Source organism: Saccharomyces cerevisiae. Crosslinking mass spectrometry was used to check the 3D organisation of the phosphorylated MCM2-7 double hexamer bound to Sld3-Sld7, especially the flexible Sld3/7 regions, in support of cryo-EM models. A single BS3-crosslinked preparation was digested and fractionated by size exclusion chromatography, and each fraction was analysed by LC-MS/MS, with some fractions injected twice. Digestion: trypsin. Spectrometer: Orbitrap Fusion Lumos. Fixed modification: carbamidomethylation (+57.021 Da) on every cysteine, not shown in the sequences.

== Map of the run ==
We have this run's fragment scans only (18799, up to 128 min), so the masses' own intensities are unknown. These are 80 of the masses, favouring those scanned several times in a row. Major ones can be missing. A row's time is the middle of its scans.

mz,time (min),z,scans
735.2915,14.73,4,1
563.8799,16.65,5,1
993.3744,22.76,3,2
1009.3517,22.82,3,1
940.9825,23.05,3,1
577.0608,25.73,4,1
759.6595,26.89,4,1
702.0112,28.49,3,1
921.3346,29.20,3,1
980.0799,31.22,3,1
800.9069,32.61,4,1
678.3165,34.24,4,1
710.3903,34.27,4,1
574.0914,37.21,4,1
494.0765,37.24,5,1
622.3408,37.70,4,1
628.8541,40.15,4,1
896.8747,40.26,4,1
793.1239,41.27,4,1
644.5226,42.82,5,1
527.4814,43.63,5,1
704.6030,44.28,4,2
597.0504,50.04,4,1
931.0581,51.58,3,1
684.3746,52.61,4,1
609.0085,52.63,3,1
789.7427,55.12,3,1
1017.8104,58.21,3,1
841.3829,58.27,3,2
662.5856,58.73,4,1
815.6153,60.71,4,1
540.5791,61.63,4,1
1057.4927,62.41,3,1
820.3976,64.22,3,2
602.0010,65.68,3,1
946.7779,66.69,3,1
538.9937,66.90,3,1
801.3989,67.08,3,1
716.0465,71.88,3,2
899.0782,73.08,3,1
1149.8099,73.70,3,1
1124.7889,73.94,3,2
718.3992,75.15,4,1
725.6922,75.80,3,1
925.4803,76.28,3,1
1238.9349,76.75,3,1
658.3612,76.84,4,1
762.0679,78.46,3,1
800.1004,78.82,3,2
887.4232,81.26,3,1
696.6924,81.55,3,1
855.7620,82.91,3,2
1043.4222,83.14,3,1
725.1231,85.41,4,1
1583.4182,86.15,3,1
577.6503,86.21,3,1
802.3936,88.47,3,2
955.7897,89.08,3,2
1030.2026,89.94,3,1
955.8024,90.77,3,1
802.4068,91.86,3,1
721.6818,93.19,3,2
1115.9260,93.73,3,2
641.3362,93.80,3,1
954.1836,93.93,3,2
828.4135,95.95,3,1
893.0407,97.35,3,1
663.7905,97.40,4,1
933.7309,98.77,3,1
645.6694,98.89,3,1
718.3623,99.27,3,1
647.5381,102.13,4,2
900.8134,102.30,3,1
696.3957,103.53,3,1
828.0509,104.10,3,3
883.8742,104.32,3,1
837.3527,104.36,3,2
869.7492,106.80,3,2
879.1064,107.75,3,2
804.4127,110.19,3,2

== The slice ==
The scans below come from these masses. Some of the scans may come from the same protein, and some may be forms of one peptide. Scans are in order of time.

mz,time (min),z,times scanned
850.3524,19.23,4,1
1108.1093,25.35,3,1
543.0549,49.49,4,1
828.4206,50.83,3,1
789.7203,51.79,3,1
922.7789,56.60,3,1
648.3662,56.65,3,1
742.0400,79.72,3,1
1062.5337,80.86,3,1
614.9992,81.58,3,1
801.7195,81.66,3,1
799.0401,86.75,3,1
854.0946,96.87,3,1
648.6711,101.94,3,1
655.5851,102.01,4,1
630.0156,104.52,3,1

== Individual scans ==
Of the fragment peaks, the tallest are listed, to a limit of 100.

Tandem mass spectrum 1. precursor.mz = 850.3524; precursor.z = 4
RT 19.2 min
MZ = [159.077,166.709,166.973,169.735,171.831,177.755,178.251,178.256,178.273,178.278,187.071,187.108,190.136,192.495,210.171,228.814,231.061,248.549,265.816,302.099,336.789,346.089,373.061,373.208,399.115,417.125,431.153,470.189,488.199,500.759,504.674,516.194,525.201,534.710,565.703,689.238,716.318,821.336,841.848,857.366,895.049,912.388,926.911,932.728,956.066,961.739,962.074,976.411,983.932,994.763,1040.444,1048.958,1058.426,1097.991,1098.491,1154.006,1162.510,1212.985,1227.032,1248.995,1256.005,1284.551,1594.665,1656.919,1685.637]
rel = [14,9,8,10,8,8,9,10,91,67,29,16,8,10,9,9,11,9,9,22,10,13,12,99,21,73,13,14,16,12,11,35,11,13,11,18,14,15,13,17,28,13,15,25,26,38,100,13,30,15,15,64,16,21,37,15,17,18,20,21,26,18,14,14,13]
Labelled peaks:
- 373.208: y3 +PEK
- 187.108: y3++
- 926.911: y17++
- 983.932: y18++ +N
- 1097.991: y20++ +VE
- 1162.510: y21++ +E
- 1227.032: y22++ +E
- 1284.551: y23++ +D
- 932.728: y25+++ +NN
- 961.739: y26+++ +S
- 994.763: y27+++ +V
- 187.071: b2 +AD
- 302.099: b3 +D
- 417.125: b4 +D
- 516.194: b5 +V
- 1154.006: y21-NH3++
- 399.115: b4-H2O
- 159.077: a2
- 488.199: a5
- 346.089: int. DDD
- 431.153: int. SNND
- 962.074: y26+++ isotope
- 1098.491: y20++ isotope
Possible sequences:
* ADDDVSNNDEEVENGLDHGNSNDRNNADPEK - 90%

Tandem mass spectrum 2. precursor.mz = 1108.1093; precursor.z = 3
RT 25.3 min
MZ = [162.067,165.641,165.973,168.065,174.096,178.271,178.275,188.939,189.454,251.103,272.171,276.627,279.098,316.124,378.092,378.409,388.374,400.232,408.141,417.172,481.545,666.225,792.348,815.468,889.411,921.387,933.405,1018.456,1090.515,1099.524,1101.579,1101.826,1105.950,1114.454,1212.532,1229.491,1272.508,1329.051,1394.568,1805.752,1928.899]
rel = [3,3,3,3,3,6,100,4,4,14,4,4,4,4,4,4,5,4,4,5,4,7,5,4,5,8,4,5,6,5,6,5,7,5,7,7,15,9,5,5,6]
Labelled peaks:
- 889.411: y7
- 1018.456: y8 +E
- 1212.532: y10 +GH
- 792.348: y14++
- 921.387: y16++ +EE
- 1114.454: y19++ +QEE
- 1272.508: y22++ +SND
- 1329.051: y23++ +L
- 279.098: b2 +DY
- 408.141: b3 +E
- 666.225: b5 +EE
- 1105.950: y19-NH3++
- 251.103: a2
Possible sequences:
* DYEEELSNDQEEEEGQGEGHENQSQEQR - 90%

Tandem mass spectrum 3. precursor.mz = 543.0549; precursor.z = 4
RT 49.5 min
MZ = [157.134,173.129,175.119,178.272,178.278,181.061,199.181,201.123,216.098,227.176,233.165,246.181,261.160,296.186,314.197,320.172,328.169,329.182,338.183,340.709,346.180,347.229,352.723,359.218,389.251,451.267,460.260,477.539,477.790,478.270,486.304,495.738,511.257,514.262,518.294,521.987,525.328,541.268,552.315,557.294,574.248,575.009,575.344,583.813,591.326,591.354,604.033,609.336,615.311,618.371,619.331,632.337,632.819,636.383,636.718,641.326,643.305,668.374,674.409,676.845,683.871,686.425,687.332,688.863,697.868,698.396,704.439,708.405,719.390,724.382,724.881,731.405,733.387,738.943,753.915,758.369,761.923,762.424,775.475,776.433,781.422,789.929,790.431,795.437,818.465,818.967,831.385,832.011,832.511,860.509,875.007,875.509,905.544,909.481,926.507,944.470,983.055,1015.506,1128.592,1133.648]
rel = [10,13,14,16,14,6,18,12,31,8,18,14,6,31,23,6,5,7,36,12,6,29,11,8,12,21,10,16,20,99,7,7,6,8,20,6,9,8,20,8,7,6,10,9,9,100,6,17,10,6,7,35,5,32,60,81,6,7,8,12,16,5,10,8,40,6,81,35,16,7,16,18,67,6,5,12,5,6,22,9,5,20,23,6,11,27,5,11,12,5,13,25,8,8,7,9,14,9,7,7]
Labelled peaks:
- 246.181: y2 +VK
- 347.229: y3 +T
- 478.270: y4 +M
- 591.354: y5 +I
- 704.439: y6 +L
- 352.723: y6++
- 775.475: y7 +A
- 731.405: y13++
- 201.123: b2 +SI
- 338.183: b3 +H
- 451.267: b4 +I
- 552.315: b5 +T
- 609.336: b6 +G
- 708.405: b7 +V
- 795.437: b8 +S
- 909.481: b9 +N
- 583.813: b11++ +KE
- 641.326: b12++ +D
- 697.868: b13++ +L
- 733.387: b14++ +A
- 789.929: b15++ +L
- 460.260: y4-H2O
- 686.425: y6-H2O
- 320.172: b3-H2O
- 591.326: b6-H2O
- 632.819: b12-NH3++
- 688.863: b13-H2O++
- 724.382: b14-H2O++
- 724.881: b14-NH3++
- 781.422: b15-NH3++
- 173.129: a2
- 199.181: int. LI-CO
- 227.176: int. LI
- 328.169: int. IMT-H2O
- 346.180: int. IMT
- 790.431: b15++ isotope
Possible sequences:
* SIHITGVSNKEDLALIMTVK - 99%

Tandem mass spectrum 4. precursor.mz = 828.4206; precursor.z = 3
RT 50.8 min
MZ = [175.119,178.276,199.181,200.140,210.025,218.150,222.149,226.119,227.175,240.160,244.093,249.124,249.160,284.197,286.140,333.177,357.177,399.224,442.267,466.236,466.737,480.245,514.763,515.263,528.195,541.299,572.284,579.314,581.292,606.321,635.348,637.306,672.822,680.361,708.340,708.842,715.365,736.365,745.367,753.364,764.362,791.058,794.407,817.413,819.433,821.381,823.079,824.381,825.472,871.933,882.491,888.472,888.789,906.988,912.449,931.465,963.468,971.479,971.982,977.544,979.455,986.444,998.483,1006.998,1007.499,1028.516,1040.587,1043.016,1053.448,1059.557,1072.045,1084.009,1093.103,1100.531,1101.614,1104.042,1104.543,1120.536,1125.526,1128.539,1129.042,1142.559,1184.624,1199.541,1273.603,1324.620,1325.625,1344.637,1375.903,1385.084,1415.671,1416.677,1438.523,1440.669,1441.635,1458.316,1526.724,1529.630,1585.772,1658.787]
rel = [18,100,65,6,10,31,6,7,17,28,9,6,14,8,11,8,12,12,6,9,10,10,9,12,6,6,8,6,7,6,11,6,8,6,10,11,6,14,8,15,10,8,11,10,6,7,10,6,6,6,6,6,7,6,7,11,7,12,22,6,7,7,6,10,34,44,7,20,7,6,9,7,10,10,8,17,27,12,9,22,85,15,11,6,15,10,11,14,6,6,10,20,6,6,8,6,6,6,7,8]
Labelled peaks:
- 175.119: y1 +R
- 1184.624: y10
- 971.982: y17++
- 1007.499: y18++ +A
- 1043.016: y19++ +A
- 1100.531: y20++ +D
- 1129.042: y21++ +G
- 227.175: b2 +LI
- 284.197: b3 +G
- 399.224: b4 +D
- 541.299: b6 +AA
- 819.433: y7-NH3
- 963.468: y17-NH3++
- 1120.536: y21-NH3++
- 199.181: a2
- 244.093: int. GDA
- 286.140: int. IGD
- 357.177: int. IGDA
Possible sequences:
* LIGDAAKN[Deamidated]QAAMNPHNTVFDAKR - 45%
* LIGDAAKNQ[Deamidated]AAMNPHNTVFDAKR - 30%
* LIGDAAKNQAAMN[Deamidated]PHNTVFDAKR - 10%
* another sequence or form - 15%
Same sequence; the site is what is uncertain.

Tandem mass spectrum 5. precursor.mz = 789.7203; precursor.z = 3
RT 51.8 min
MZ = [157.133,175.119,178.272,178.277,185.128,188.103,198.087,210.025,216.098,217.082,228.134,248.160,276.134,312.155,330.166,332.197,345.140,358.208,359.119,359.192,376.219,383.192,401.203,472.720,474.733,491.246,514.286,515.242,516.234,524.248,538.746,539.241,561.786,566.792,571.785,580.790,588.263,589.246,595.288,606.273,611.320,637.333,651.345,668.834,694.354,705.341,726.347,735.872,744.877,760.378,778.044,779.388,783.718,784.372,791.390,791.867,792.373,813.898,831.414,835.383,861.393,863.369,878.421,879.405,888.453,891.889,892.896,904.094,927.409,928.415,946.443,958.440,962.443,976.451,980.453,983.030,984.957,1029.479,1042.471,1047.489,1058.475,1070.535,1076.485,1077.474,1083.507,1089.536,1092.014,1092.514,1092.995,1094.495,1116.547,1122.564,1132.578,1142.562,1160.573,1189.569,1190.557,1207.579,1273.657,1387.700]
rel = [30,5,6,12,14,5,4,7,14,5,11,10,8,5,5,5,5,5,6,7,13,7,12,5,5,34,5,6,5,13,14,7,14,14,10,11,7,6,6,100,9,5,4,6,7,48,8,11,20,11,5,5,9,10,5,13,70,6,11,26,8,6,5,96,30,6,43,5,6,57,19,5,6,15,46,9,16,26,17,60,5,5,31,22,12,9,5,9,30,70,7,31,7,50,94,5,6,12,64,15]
Labelled peaks:
- 248.160: y2 +TK
- 376.219: y3 +Q
- 491.246: y4 +D
- 606.273: y5 +N[Deamidated]
- 705.341: y6 +V
- 792.373: y7 +S
- 879.405: y8 +S
- 980.453: y9 +T
- 1094.495: y10 +N
- 1207.579: y11 +L
- 1092.014: y19++
- 185.128: b2 +AL
- 332.197: b3 +F
- 760.378: b6 +QYH
- 831.414: b7 +A
- 946.443: b8 +D
- 1047.489: b9 +T
- 524.248: b9++
- 1160.573: b10 +L
- 580.790: b10++
- 1273.657: b11 +L
- 637.333: b11++
- 1387.700: b12 +N
- 694.354: b12++
- 744.877: b13++ +T
- 358.208: y3-H2O
- 359.192: y3-NH3
- 588.263: y5-H2O
- 589.246: y5-NH3
- 861.393: y8-H2O
- 962.443: y9-H2O
- 1076.485: y10-H2O
- 1077.474: y10-NH3
- 538.746: y10-H2O++
- 539.241: y10-NH3++
- 1189.569: y11-H2O
- 1190.557: y11-NH3
- 595.288: y11-H2O++
- 1083.507: y19-NH3++
- 1029.479: b9-H2O
- 515.242: b9-H2O++
- 1142.562: b10-H2O
- 571.785: b10-H2O++
- 735.872: b13-H2O++
- 779.388: b14-H2O++
- 157.133: a2
- 1132.578: a10
- 783.718: prec-H2O+++
- 188.103: int. NT-CO
- 198.087: int. NT-H2O
- 216.098: int. NT
- 217.082: int. DT
- 228.134: int. LN
- 276.134: int. FQ
- 312.155: int. DTL-H2O
- 330.166: int. DTL
- 345.140: int. DQT
- 359.119: int. N[Deamidated]DQ
- 401.203: int. ADTL
- 1092.514: y19++ isotope
Possible sequences:
* ALFQYHADTLLNTSSVN[Deamidated]DQTK - 99%

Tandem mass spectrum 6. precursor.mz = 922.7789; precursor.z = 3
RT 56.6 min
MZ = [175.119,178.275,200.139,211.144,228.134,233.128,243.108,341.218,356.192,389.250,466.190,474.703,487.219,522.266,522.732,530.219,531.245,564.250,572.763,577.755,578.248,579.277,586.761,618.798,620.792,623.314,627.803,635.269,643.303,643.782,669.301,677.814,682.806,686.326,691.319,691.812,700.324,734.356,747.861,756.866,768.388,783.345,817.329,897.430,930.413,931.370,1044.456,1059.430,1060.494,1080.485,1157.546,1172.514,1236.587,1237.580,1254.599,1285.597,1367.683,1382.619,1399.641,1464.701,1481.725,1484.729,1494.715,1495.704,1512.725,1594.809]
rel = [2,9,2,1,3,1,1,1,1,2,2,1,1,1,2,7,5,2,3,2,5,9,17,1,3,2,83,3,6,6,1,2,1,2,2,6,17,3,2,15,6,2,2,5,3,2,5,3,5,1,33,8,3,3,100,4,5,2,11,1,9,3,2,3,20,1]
Labelled peaks:
- 175.119: y1 +R
- 389.250: y3 +TL
- 768.388: y6 +SYE
- 897.430: y7 +E
- 1060.494: y8 +Y
- 1157.546: y9 +P
- 579.277: y9++
- 1254.599: y10 +P
- 627.803: y10++
- 1367.683: y11 +L
- 1481.725: y12 +N
- 1594.809: y13 +L
- 211.144: b2 +LP
- 522.266: b5 +SSH
- 623.314: b6 +T
- 783.345: b7 +C
- 930.413: b8 +F
- 1044.456: b9 +N
- 522.732: b9++
- 1172.514: b10 +Q
- 586.761: b10++
- 1285.597: b11 +L
- 643.303: b11++
- 1399.641: b12 +N
- 700.324: b12++
- 1512.725: b13 +L
- 756.866: b13++
- 1236.587: y10-H2O
- 1237.580: y10-NH3
- 618.798: y10-H2O++
- 1464.701: y12-NH3
- 577.755: b10-H2O++
- 578.248: b10-NH3++
- 1382.619: b12-NH3
- 691.319: b12-H2O++
- 691.812: b12-NH3++
- 1494.715: b13-H2O
- 1495.704: b13-NH3
- 747.861: b13-H2O++
- 1484.729: a13
- 200.139: int. LN-CO
- 228.134: int. LN
- 243.108: int. NQ
- 341.218: int. LNL
- 356.192: int. NQL
- 487.219: int. PPYE
Possible sequences:
* LPSSHTCFNQLNLPPYESYETLR - 99%

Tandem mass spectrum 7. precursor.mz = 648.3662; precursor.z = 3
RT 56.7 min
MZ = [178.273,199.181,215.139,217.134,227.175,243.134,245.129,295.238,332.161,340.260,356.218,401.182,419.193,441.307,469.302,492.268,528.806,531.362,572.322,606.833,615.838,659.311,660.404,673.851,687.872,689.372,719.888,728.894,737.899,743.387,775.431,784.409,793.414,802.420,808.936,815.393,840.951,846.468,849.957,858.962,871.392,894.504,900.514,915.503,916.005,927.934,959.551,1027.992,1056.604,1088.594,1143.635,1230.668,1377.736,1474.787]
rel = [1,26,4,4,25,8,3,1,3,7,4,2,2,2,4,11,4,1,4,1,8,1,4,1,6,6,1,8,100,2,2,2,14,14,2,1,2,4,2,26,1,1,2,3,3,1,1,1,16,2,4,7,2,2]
Labelled peaks:
- 1474.787: y13
- 737.899: y13++
- 802.420: y14++ +E
- 858.962: y15++ +I
- 915.503: y16++ +L
- 227.175: b2 +LL
- 340.260: b3 +I
- 469.302: b4 +E
- 728.894: y13-H2O++
- 793.414: y14-H2O++
- 849.957: y15-H2O++
- 199.181: a2
- 441.307: a4
- 215.139: int. IT
- 243.134: int. IE
- 356.218: int. LIE
- 916.005: y16++ isotope
Possible sequences:
* LLIEAISRN[Deamidated]ITLDVSER - 65%
* another sequence or form - 35%

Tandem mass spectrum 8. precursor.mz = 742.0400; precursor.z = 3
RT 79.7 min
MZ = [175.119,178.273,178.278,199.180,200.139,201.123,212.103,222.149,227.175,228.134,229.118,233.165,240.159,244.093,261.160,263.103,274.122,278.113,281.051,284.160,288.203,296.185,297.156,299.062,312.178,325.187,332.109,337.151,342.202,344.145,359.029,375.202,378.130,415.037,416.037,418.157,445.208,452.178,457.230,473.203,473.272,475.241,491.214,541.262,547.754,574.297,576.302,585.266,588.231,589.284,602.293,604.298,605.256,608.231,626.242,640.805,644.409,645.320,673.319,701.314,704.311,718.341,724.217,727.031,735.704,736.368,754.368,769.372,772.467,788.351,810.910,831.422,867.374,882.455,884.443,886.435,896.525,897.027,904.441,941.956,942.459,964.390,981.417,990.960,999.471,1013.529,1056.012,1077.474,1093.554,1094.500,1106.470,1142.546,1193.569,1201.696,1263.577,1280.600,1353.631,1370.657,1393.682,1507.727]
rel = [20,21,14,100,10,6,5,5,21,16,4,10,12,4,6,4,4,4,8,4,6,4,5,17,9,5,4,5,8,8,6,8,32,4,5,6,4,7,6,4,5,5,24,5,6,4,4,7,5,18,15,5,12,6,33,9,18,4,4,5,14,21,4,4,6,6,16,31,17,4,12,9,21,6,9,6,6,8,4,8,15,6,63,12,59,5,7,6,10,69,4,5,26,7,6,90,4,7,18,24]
Labelled peaks:
- 175.119: y1 +R
- 312.178: y2 +H
- 475.241: y3 +Y
- 589.284: y4 +N
- 704.311: y5 +D
- 867.374: y6 +Y
- 981.417: y7 +N
- 491.214: y7++
- 1094.500: y8 +L
- 547.754: y8++
- 1193.569: y9 +V
- 1280.600: y10 +S
- 640.805: y10++
- 1393.682: y11 +I
- 1507.727: y12 +N
- 754.368: y12++
- 810.910: y13++ +L
- 884.443: y14++ +F
- 941.956: y15++ +D
- 999.471: y16++ +D
- 1056.012: y17++ +I
- 227.175: b2 +LI
- 342.202: b3 +D
- 457.230: b4 +D
- 604.298: b5 +F
- 831.422: b7 +LN
- 344.145: y5-NH3++
- 964.390: y7-NH3
- 1077.474: y8-NH3
- 1263.577: y10-NH3
- 990.960: y16-NH3++
- 1013.529: b9-H2O
- 199.180: a2
- 576.302: a5
- 736.368: prec-NH3+++
- 200.139: int. LN-CO
- 201.123: int. IS
- 228.134: int. LN
- 229.118: int. ID
- 233.165: int. FL-CO
- 261.160: int. FL
- 263.103: int. DF
- 278.113: int. NY
- 375.202: int. FLN
- 378.130: int. DDF
- 942.459: y15++ isotope
Possible sequences:
* LIDDFLNISVLNYDNYHR - 99%

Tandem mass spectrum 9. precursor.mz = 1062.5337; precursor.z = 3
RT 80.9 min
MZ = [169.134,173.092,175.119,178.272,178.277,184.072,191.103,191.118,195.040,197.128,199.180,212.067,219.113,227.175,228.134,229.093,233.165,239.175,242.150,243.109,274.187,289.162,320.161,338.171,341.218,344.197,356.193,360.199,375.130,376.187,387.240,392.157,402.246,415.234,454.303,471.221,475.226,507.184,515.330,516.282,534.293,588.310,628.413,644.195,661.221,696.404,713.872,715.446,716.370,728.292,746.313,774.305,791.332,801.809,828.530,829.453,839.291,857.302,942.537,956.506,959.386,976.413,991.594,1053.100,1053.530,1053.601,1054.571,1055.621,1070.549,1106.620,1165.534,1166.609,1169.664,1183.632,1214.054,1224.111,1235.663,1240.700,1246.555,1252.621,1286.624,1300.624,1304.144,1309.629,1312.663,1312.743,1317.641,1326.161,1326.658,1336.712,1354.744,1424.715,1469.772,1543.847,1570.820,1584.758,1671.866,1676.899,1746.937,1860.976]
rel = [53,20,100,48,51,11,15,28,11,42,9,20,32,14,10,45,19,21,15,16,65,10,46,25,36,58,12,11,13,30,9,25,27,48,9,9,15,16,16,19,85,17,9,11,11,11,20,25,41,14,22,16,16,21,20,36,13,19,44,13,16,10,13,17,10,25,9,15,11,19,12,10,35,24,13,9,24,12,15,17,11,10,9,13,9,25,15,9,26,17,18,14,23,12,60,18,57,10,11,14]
Labelled peaks:
- 175.119: y1 +R
- 360.199: y3 +NA
- 475.226: y4 +D
- 588.310: y5 +I
- 716.370: y6 +Q
- 829.453: y7 +L
- 415.234: y7++
- 942.537: y8 +L
- 1055.621: y9 +I
- 1169.664: y10 +N
- 1240.700: y11 +A
- 1354.744: y12 +N
- 1469.772: y13 +D
- 197.128: b2-H3PO4
- 341.218: int. NIL
- 356.193: int. LQN
- 454.303: int. NILL
- 471.221: int. QIDN
Possible sequences:
* T[Phospho]IEELQNKILT[Phospho]ATVDNANILLQIDNAR via the M+2 peak - 45%
* T[Phospho]IEELQNKILTAT[Phospho]VDNANILLQIDNAR via the M+2 peak - 25%
* TIEELQNKILT[Phospho]AT[Phospho]VDNANILLQIDNAR via the M+2 peak - 25%
Same sequence; the site is what is uncertain.

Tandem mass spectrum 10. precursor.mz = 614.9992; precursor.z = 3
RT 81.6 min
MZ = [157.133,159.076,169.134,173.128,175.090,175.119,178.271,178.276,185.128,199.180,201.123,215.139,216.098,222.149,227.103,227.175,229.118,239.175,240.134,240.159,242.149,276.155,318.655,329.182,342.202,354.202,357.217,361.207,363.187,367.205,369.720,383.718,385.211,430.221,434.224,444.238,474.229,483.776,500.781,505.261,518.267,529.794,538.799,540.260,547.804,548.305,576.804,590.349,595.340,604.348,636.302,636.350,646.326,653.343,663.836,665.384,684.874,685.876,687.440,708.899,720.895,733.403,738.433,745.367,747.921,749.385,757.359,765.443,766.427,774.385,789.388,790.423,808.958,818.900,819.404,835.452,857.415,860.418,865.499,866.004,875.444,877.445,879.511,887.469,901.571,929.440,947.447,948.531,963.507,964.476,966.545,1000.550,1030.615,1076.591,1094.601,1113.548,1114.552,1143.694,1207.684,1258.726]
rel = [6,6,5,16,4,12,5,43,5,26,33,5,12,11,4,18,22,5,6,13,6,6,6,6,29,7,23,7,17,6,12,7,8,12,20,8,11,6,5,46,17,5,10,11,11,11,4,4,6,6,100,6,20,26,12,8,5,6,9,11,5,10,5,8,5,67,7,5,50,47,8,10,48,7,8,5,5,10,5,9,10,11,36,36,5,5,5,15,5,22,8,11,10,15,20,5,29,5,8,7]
Labelled peaks:
- 276.155: y2 +EK
- 363.187: y3 +S
- 434.224: y4 +A
- 505.261: y5 +A
- 636.302: y6 +M
- 318.655: y6++
- 749.385: y7 +L
- 877.445: y8 +Q
- 964.476: y9 +S
- 720.895: y13++
- 159.076: b2 +TG
- 540.260: b5 +IMH
- 653.343: b6 +L
- 766.427: b7 +L
- 383.718: b7++
- 879.511: b8 +L
- 966.545: b9 +S
- 483.776: b9++
- 1094.601: b10 +Q
- 547.804: b10++
- 1207.684: b11 +L
- 604.348: b11++
- 860.418: y8-NH3
- 430.221: y8-H2O++
- 947.447: y9-NH3
- 474.229: y9-NH3++
- 948.531: b9-H2O
- 1076.591: b10-H2O
- 538.799: b10-H2O++
- 595.340: b11-H2O++
- 738.433: a7
- 173.128: int. LS-CO
- 199.180: int. LL-CO
- 201.123: int. LS
- 216.098: int. SQ
- 227.175: int. LL
- 242.149: int. QL
- 329.182: int. LSQ
- 548.305: b10++ isotope
Possible sequences:
* TGIMHLLLSQLMAASEK - 99%

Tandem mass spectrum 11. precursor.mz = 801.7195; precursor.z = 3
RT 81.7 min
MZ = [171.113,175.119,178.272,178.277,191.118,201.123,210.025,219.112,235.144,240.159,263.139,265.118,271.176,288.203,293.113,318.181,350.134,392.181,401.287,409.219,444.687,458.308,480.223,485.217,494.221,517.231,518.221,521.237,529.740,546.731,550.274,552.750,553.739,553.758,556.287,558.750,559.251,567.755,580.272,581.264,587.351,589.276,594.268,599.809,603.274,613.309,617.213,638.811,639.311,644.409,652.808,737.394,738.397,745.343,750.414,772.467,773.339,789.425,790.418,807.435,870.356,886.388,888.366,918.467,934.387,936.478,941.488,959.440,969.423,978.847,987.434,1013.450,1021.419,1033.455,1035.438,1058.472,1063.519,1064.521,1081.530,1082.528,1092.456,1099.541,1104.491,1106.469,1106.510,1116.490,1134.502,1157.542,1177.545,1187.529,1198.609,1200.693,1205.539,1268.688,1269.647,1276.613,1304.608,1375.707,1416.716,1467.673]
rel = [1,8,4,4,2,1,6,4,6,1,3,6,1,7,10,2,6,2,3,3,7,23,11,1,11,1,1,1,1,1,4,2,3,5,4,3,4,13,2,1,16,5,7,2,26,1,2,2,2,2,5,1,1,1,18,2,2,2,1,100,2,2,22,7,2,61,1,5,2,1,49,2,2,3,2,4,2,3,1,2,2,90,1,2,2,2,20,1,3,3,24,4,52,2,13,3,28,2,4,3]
Labelled peaks:
- 175.119: y1 +R
- 288.203: y2 +L
- 401.287: y3 +L
- 458.308: y4 +G
- 587.351: y5 +E
- 750.414: y6 +Y
- 807.435: y7 +G
- 936.478: y8 +E
- 1099.541: y9 +Y
- 550.274: y9++
- 1198.609: y10 +V
- 599.809: y10++
- 1269.647: y11 +A
- 1416.716: y12 +F
- 409.219: b4
- 556.287: b5 +F
- 613.309: b6 +G
- 773.339: b7 +C
- 888.366: b8 +D
- 444.687: b8++
- 987.434: b9 +V
- 494.221: b9++
- 1134.502: b10 +F
- 567.755: b10++
- 1205.539: b11 +A
- 603.274: b11++
- 1304.608: b12 +V
- 652.808: b12++
- 1467.673: b13 +Y
- 1058.472: b19++
- 271.176: y2-NH3
- 789.425: y7-H2O
- 918.467: y8-H2O
- 1081.530: y9-H2O
- 870.356: b8-H2O
- 969.423: b9-H2O
- 485.217: b9-H2O++
- 1116.490: b10-H2O
- 558.750: b10-H2O++
- 1187.529: b11-H2O
- 594.268: b11-H2O++
- 745.343: a7
- 959.440: a9
- 1106.510: a10
- 1177.545: a11
- 1276.613: a12
- 171.113: int. GI
- 191.118: int. FA-CO
- 219.112: int. FA
- 235.144: int. VY-CO
- 263.139: int. VY
- 265.118: int. YE-CO
- 293.113: int. YE
- 318.181: int. VFA
- 350.134: int. YEG
- 392.181: int. VYE
- 559.251: b10-H2O++ isotope
Possible sequences:
* TGIHFGCDVFAVYEGYEGLLR - 99%

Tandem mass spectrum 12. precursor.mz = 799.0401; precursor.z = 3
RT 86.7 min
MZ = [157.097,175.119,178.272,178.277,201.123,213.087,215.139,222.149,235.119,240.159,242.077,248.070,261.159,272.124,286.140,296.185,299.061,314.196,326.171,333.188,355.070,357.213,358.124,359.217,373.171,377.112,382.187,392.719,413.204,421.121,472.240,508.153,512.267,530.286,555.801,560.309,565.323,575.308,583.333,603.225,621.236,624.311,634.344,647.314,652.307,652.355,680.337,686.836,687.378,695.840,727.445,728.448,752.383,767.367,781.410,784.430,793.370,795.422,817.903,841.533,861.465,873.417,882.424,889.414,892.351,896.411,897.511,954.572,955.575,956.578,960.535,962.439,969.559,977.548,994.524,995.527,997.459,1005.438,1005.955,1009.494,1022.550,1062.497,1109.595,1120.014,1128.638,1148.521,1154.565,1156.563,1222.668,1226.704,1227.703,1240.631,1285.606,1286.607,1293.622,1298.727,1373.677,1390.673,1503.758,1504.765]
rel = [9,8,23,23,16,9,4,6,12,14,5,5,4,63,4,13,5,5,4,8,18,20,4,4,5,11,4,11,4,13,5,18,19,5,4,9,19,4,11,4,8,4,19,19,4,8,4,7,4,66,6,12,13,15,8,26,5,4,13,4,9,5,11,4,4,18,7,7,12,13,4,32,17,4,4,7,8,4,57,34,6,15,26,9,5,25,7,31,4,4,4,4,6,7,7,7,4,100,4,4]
Labelled peaks:
- 175.119: y1 +R
- 333.188: y3 +AS
- 680.337: y6 +FAE
- 767.367: y7 +S
- 896.411: y8 +E
- 1009.494: y9 +L
- 1156.563: y10 +F
- 1293.622: y11 +H
- 647.314: y11++
- 1390.673: y12 +P
- 695.840: y12++
- 1503.758: y13 +I
- 752.383: y13++
- 817.903: y14++ +M
- 882.424: y15++ +E
- 962.439: y16++ +C
- 1005.955: y17++ +S
- 1062.497: y18++ +L
- 1120.014: y19++ +D
- 1148.521: y20++ +G
- 157.097: b2 +VG
- 272.124: b3 +D
- 472.240: b5 +LS
- 892.351: b8 +CEM
- 1005.438: b9 +I
- 686.836: y12-H2O++
- 873.417: y15-H2O++
- 793.370: prec-NH3+++
- 201.123: int. LS
- 235.119: int. PH
- 248.070: int. SC
- 261.159: int. FL
- 286.140: int. GDL
- 373.171: int. GDLS
- 377.112: int. SCE
- 382.187: int. PHF
- 421.121: int. CEM
- 508.153: int. SCEM
- 624.311: int. PHFLE
- 1504.765: y13 isotope
Possible sequences:
* VGDLSCEMIPHFLESFAEASR - 99%

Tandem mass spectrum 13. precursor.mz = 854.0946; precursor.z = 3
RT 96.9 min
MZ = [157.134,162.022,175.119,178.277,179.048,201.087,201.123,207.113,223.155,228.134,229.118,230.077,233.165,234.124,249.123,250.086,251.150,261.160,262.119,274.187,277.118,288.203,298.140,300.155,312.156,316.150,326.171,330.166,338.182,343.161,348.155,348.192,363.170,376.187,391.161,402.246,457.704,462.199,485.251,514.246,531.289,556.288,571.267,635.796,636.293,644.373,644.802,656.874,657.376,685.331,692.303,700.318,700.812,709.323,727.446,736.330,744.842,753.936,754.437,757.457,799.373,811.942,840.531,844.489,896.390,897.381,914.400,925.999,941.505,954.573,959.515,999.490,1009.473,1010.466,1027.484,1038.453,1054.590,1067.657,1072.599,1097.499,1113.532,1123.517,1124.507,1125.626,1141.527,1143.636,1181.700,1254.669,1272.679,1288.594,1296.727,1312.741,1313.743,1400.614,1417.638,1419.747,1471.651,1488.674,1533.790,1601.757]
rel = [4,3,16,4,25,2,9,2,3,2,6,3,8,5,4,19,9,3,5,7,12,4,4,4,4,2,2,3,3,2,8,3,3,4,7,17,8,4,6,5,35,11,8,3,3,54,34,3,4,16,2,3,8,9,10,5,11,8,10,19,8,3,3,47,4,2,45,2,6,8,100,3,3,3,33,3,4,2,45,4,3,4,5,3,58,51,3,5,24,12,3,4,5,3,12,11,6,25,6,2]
Labelled peaks:
- 175.119: y1 +R
- 288.203: y2 +L
- 402.246: y3 +N
- 531.289: y4 +E
- 644.373: y5 +I
- 757.457: y6 +L
- 844.489: y7 +S
- 959.515: y8 +D
- 1072.599: y9 +I
- 1143.636: y10 +A
- 1272.679: y11 +E
- 1419.747: y12 +F
- 1533.790: y13 +N
- 251.150: b2 +HL
- 338.182: b3 +S
- 485.251: b4 +F
- 556.288: b5 +A
- 685.331: b6 +E
- 799.373: b7 +N
- 914.400: b8 +D
- 457.704: b8++
- 1027.484: b9 +L
- 514.246: b9++
- 1141.527: b10 +N
- 571.267: b10++
- 1288.594: b11 +F
- 644.802: b11++
- 1417.638: b12 +E
- 709.323: b12++
- 1488.674: b13 +A
- 744.842: b13++
- 1601.757: b14 +I
- 941.505: y8-H2O
- 1054.590: y9-H2O
- 1125.626: y10-H2O
- 1254.669: y11-H2O
- 234.124: b4-H2O++
- 896.390: b8-H2O
- 897.381: b8-NH3
- 1009.473: b9-H2O
- 1010.466: b9-NH3
- 1123.517: b10-H2O
- 1124.507: b10-NH3
- 635.796: b11-H2O++
- 636.293: b11-NH3++
- 1400.614: b12-NH3
- 700.318: b12-H2O++
- 700.812: b12-NH3++
- 1471.651: b13-NH3
- 736.330: b13-NH3++
- 223.155: a2
- 999.490: a9
- 1113.532: a10
- 201.087: int. AE
- 201.123: int. LS
- 228.134: int. LN
- 229.118: int. DL
- 230.077: int. ND
- 249.123: int. FE-CO
- 262.119: int. NF
- 277.118: int. FE
- 298.140: int. IDS-H2O
- 300.155: int. AID
- 316.150: int. IDS
- 343.161: int. NDL
- 348.155: int. FAE
- 348.192: int. LSF
- 391.161: int. NFE
- 462.199: int. FAEN
Possible sequences:
* HLSFAENDLNFEAIDSLIENLR - 99%

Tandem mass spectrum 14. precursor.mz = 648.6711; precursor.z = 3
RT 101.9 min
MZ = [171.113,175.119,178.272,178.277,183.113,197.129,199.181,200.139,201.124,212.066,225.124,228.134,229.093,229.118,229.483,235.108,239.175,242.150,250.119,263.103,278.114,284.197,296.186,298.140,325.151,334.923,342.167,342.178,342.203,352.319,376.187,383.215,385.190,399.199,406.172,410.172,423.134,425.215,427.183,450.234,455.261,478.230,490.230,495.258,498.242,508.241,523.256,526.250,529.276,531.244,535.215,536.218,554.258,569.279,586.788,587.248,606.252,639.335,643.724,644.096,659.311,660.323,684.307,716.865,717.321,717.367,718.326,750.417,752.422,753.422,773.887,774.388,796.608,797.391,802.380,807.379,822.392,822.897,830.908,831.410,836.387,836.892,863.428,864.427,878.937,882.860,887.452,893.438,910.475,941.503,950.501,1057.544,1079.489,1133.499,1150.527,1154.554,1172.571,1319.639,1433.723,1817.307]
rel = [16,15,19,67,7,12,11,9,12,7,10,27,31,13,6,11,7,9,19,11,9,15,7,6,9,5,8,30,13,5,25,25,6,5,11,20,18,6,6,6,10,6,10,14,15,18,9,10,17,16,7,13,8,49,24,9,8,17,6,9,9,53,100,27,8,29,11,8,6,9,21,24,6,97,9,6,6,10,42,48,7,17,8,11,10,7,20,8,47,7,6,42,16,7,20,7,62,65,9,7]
Labelled peaks:
- 175.119: y1 +R
- 383.215: y3 +HA
- 498.242: y4 +D
- 569.279: y5 +A
- 684.307: y6 +D
- 797.391: y7 +L
- 399.199: y7++
- 910.475: y8 +L
- 1057.544: y9 +F
- 529.276: y9++
- 1172.571: y10 +D
- 586.788: y10++
- 1319.639: y11 +F
- 660.323: y11++
- 716.865: y12++ +L
- 773.887: y13++ +N
- 830.908: y14++ +N
- 171.113: b2 +GL
- 284.197: b3 +I
- 1154.554: y10-H2O
- 822.392: y14-NH3++
- 878.937: y15-NH3++
- 495.258: b5-NH3
- 200.139: int. IN-CO
- 201.124: int. LD-CO
- 228.134: int. IN
- 229.093: int. NN
- 229.118: int. LD
- 235.108: int. FD-CO
- 263.103: int. FD
- 342.178: int. INN
- 342.203: int. LLD
- 376.187: int. LFD
- 410.172: int. FDF
- 455.261: int. LINN
- 490.230: int. NLFD
- 523.256: int. LFDF
- 717.367: y12++ isotope
- 774.388: y13++ isotope
- 822.897: y14-NH3++ isotope
- 831.410: y14++ isotope
Possible sequences:
* GLINNLFDFLLDADHAR - 99%

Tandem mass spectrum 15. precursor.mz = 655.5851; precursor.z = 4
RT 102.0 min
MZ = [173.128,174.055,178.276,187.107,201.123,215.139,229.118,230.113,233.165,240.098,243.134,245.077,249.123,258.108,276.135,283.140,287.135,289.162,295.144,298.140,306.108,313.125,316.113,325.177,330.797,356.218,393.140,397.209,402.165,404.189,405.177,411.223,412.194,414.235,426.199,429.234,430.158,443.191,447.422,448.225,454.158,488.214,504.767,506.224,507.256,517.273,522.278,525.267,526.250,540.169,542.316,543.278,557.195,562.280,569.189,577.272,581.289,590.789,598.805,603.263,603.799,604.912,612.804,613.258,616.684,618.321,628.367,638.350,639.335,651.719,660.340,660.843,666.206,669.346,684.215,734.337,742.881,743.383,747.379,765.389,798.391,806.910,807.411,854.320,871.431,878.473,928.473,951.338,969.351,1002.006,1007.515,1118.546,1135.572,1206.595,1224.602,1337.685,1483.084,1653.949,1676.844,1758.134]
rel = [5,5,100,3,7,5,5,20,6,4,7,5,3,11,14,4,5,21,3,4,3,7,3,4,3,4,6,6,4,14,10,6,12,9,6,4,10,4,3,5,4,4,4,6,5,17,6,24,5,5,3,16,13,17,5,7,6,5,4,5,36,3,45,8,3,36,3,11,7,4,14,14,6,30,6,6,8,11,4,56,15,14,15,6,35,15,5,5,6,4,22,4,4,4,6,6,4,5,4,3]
Labelled peaks:
- 289.162: y2 +NR
- 404.189: y3 +D
- 517.273: y4 +L
- 618.321: y5 +T
- 765.389: y6 +F
- 878.473: y7 +L
- 1007.515: y8 +E
- 1135.572: y9 +Q
- 522.278: b4
- 669.346: b5 +F
- 798.391: b6 +E
- 448.225: b7++ +P
- 504.767: b8++ +I
- 562.280: b9++ +D
- 1224.602: b10 +T
- 612.804: b10++
- 1337.685: b11 +I
- 742.881: b12++ +F
- 806.910: b13++ +Q
- 871.431: b14++ +E
- 581.289: b14+++
- 747.379: y6-H2O
- 1118.546: y9-NH3
- 1206.595: b10-H2O
- 603.799: b10-H2O++
- 660.340: b11-H2O++
- 201.123: int. ID-CO
- 215.139: int. TI
- 229.118: int. ID
- 230.113: int. QE-CO
- 240.098: int. QE-H2O
- 243.134: int. EL
- 249.123: int. FT
- 258.108: int. QE
- 276.135: int. FQ
- 405.177: int. FQE
- 660.843: b11-H2O++ isotope
- 743.383: b12++ isotope
- 807.411: b13++ isotope
Possible sequences:
* DRLHFEPIDTIFQELFTLDNR - 99%

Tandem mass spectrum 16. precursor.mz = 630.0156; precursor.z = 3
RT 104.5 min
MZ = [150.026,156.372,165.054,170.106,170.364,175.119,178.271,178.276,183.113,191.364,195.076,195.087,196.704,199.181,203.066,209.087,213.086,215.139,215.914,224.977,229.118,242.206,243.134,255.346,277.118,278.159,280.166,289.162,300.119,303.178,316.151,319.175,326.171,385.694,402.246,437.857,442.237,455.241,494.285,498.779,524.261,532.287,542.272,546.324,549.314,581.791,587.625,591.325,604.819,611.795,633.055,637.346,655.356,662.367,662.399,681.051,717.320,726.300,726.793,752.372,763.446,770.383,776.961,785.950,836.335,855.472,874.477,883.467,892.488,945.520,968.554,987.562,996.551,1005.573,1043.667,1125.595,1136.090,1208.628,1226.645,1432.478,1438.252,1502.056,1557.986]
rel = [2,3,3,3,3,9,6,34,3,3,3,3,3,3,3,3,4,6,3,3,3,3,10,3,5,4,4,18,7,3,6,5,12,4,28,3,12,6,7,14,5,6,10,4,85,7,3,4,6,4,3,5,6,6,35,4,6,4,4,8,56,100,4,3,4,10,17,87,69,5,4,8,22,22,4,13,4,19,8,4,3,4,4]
Labelled peaks:
- 175.119: y1 +R
- 289.162: y2 +N
- 402.246: y3 +L
- 549.314: y4 +F
- 662.399: y5 +L
- 763.446: y6 +T
- 892.488: y7 +E
- 1005.573: y8 +L
- 195.087: b2 +HG
- 455.241: b4 +LF
- 542.272: b5 +S
- 655.356: b6 +L
- 770.383: b7 +D
- 385.694: b7++
- 883.467: b8 +I
- 442.237: b8++
- 996.551: b9 +L
- 498.779: b9++
- 1125.595: b10 +E
- 1226.645: b11 +T
- 532.287: y4-NH3
- 874.477: y7-H2O
- 987.562: y8-H2O
- 494.285: y8-H2O++
- 524.261: b5-H2O
- 637.346: b6-H2O
- 319.175: b6-H2O++
- 752.372: b7-H2O
- 1208.628: b11-H2O
- 604.819: b11-H2O++
- 855.472: a8
- 968.554: a9
- 215.139: int. TL
- 229.118: int. LD
- 243.134: int. LE
- 316.151: int. SLD
Possible sequences:
* HGLFSLDILETLFLNR - 99%

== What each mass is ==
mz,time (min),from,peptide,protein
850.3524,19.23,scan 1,ADDDVSNNDEEVENGLDHGNSNDRNNADPEK,TOM1
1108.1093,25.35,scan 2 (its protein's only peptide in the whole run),DYEEELSNDQEEEEGQGEGHENQSQEQR,CDC3 (rests on one peptide)
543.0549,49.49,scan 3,SIHITGVSNKEDLALIMTVK,URA2
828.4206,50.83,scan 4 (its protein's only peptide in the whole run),LIGDAAKN[Deamidated]QAAMNPHNTVFDAKR (site uncertain),SSA4 (rests on one peptide)
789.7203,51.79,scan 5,ALFQYHADTLLNTSSVN[Deamidated]DQTK,DBF4
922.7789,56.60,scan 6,LPSSHTCFNQLNLPPYESYETLR,TOM1
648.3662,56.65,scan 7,LLIEAISRN[Deamidated]ITLDVSER (uncertain),"URA2, if the peptide is right"
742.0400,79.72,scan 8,LIDDFLNISVLNYDNYHR,MEC1
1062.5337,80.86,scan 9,T[Phospho]IEELQNKILT[Phospho]ATVDNANILLQIDNAR via the M+2 peak (site uncertain),-
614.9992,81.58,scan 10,TGIMHLLLSQLMAASEK,TOM1
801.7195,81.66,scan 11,TGIHFGCDVFAVYEGYEGLLR,PFK1
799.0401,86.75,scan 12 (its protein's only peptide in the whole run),VGDLSCEMIPHFLESFAEASR,HIS3 (rests on one peptide)
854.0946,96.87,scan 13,HLSFAENDLNFEAIDSLIENLR,DBF4
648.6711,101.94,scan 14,GLINNLFDFLLDADHAR,TOM1
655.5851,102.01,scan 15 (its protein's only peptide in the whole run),DRLHFEPIDTIFQELFTLDNR,ORC3 (rests on one peptide)
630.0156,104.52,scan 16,HGLFSLDILETLFLNR,MEC1

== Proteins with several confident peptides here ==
- Scans 1, 6, 10 and 14: 4 peptides of E3 ubiquitin-protein ligase TOM1 (TOM1, Q03280). These scans cover residues 627-643, 1610-1626, 2413-2443 and 3229-3251 of its 3268 residues.
- Scans 5 and 13: 2 peptides of DDK kinase regulatory subunit DBF4 (DBF4, P32325). These scans cover residues 342-362 and 680-701 of its 704 residues.
- Scans 8 and 16: 2 peptides of Serine/threonine-protein kinase MEC1 (MEC1, P38111). These scans cover residues 102-119 and 779-794 of its 2368 residues.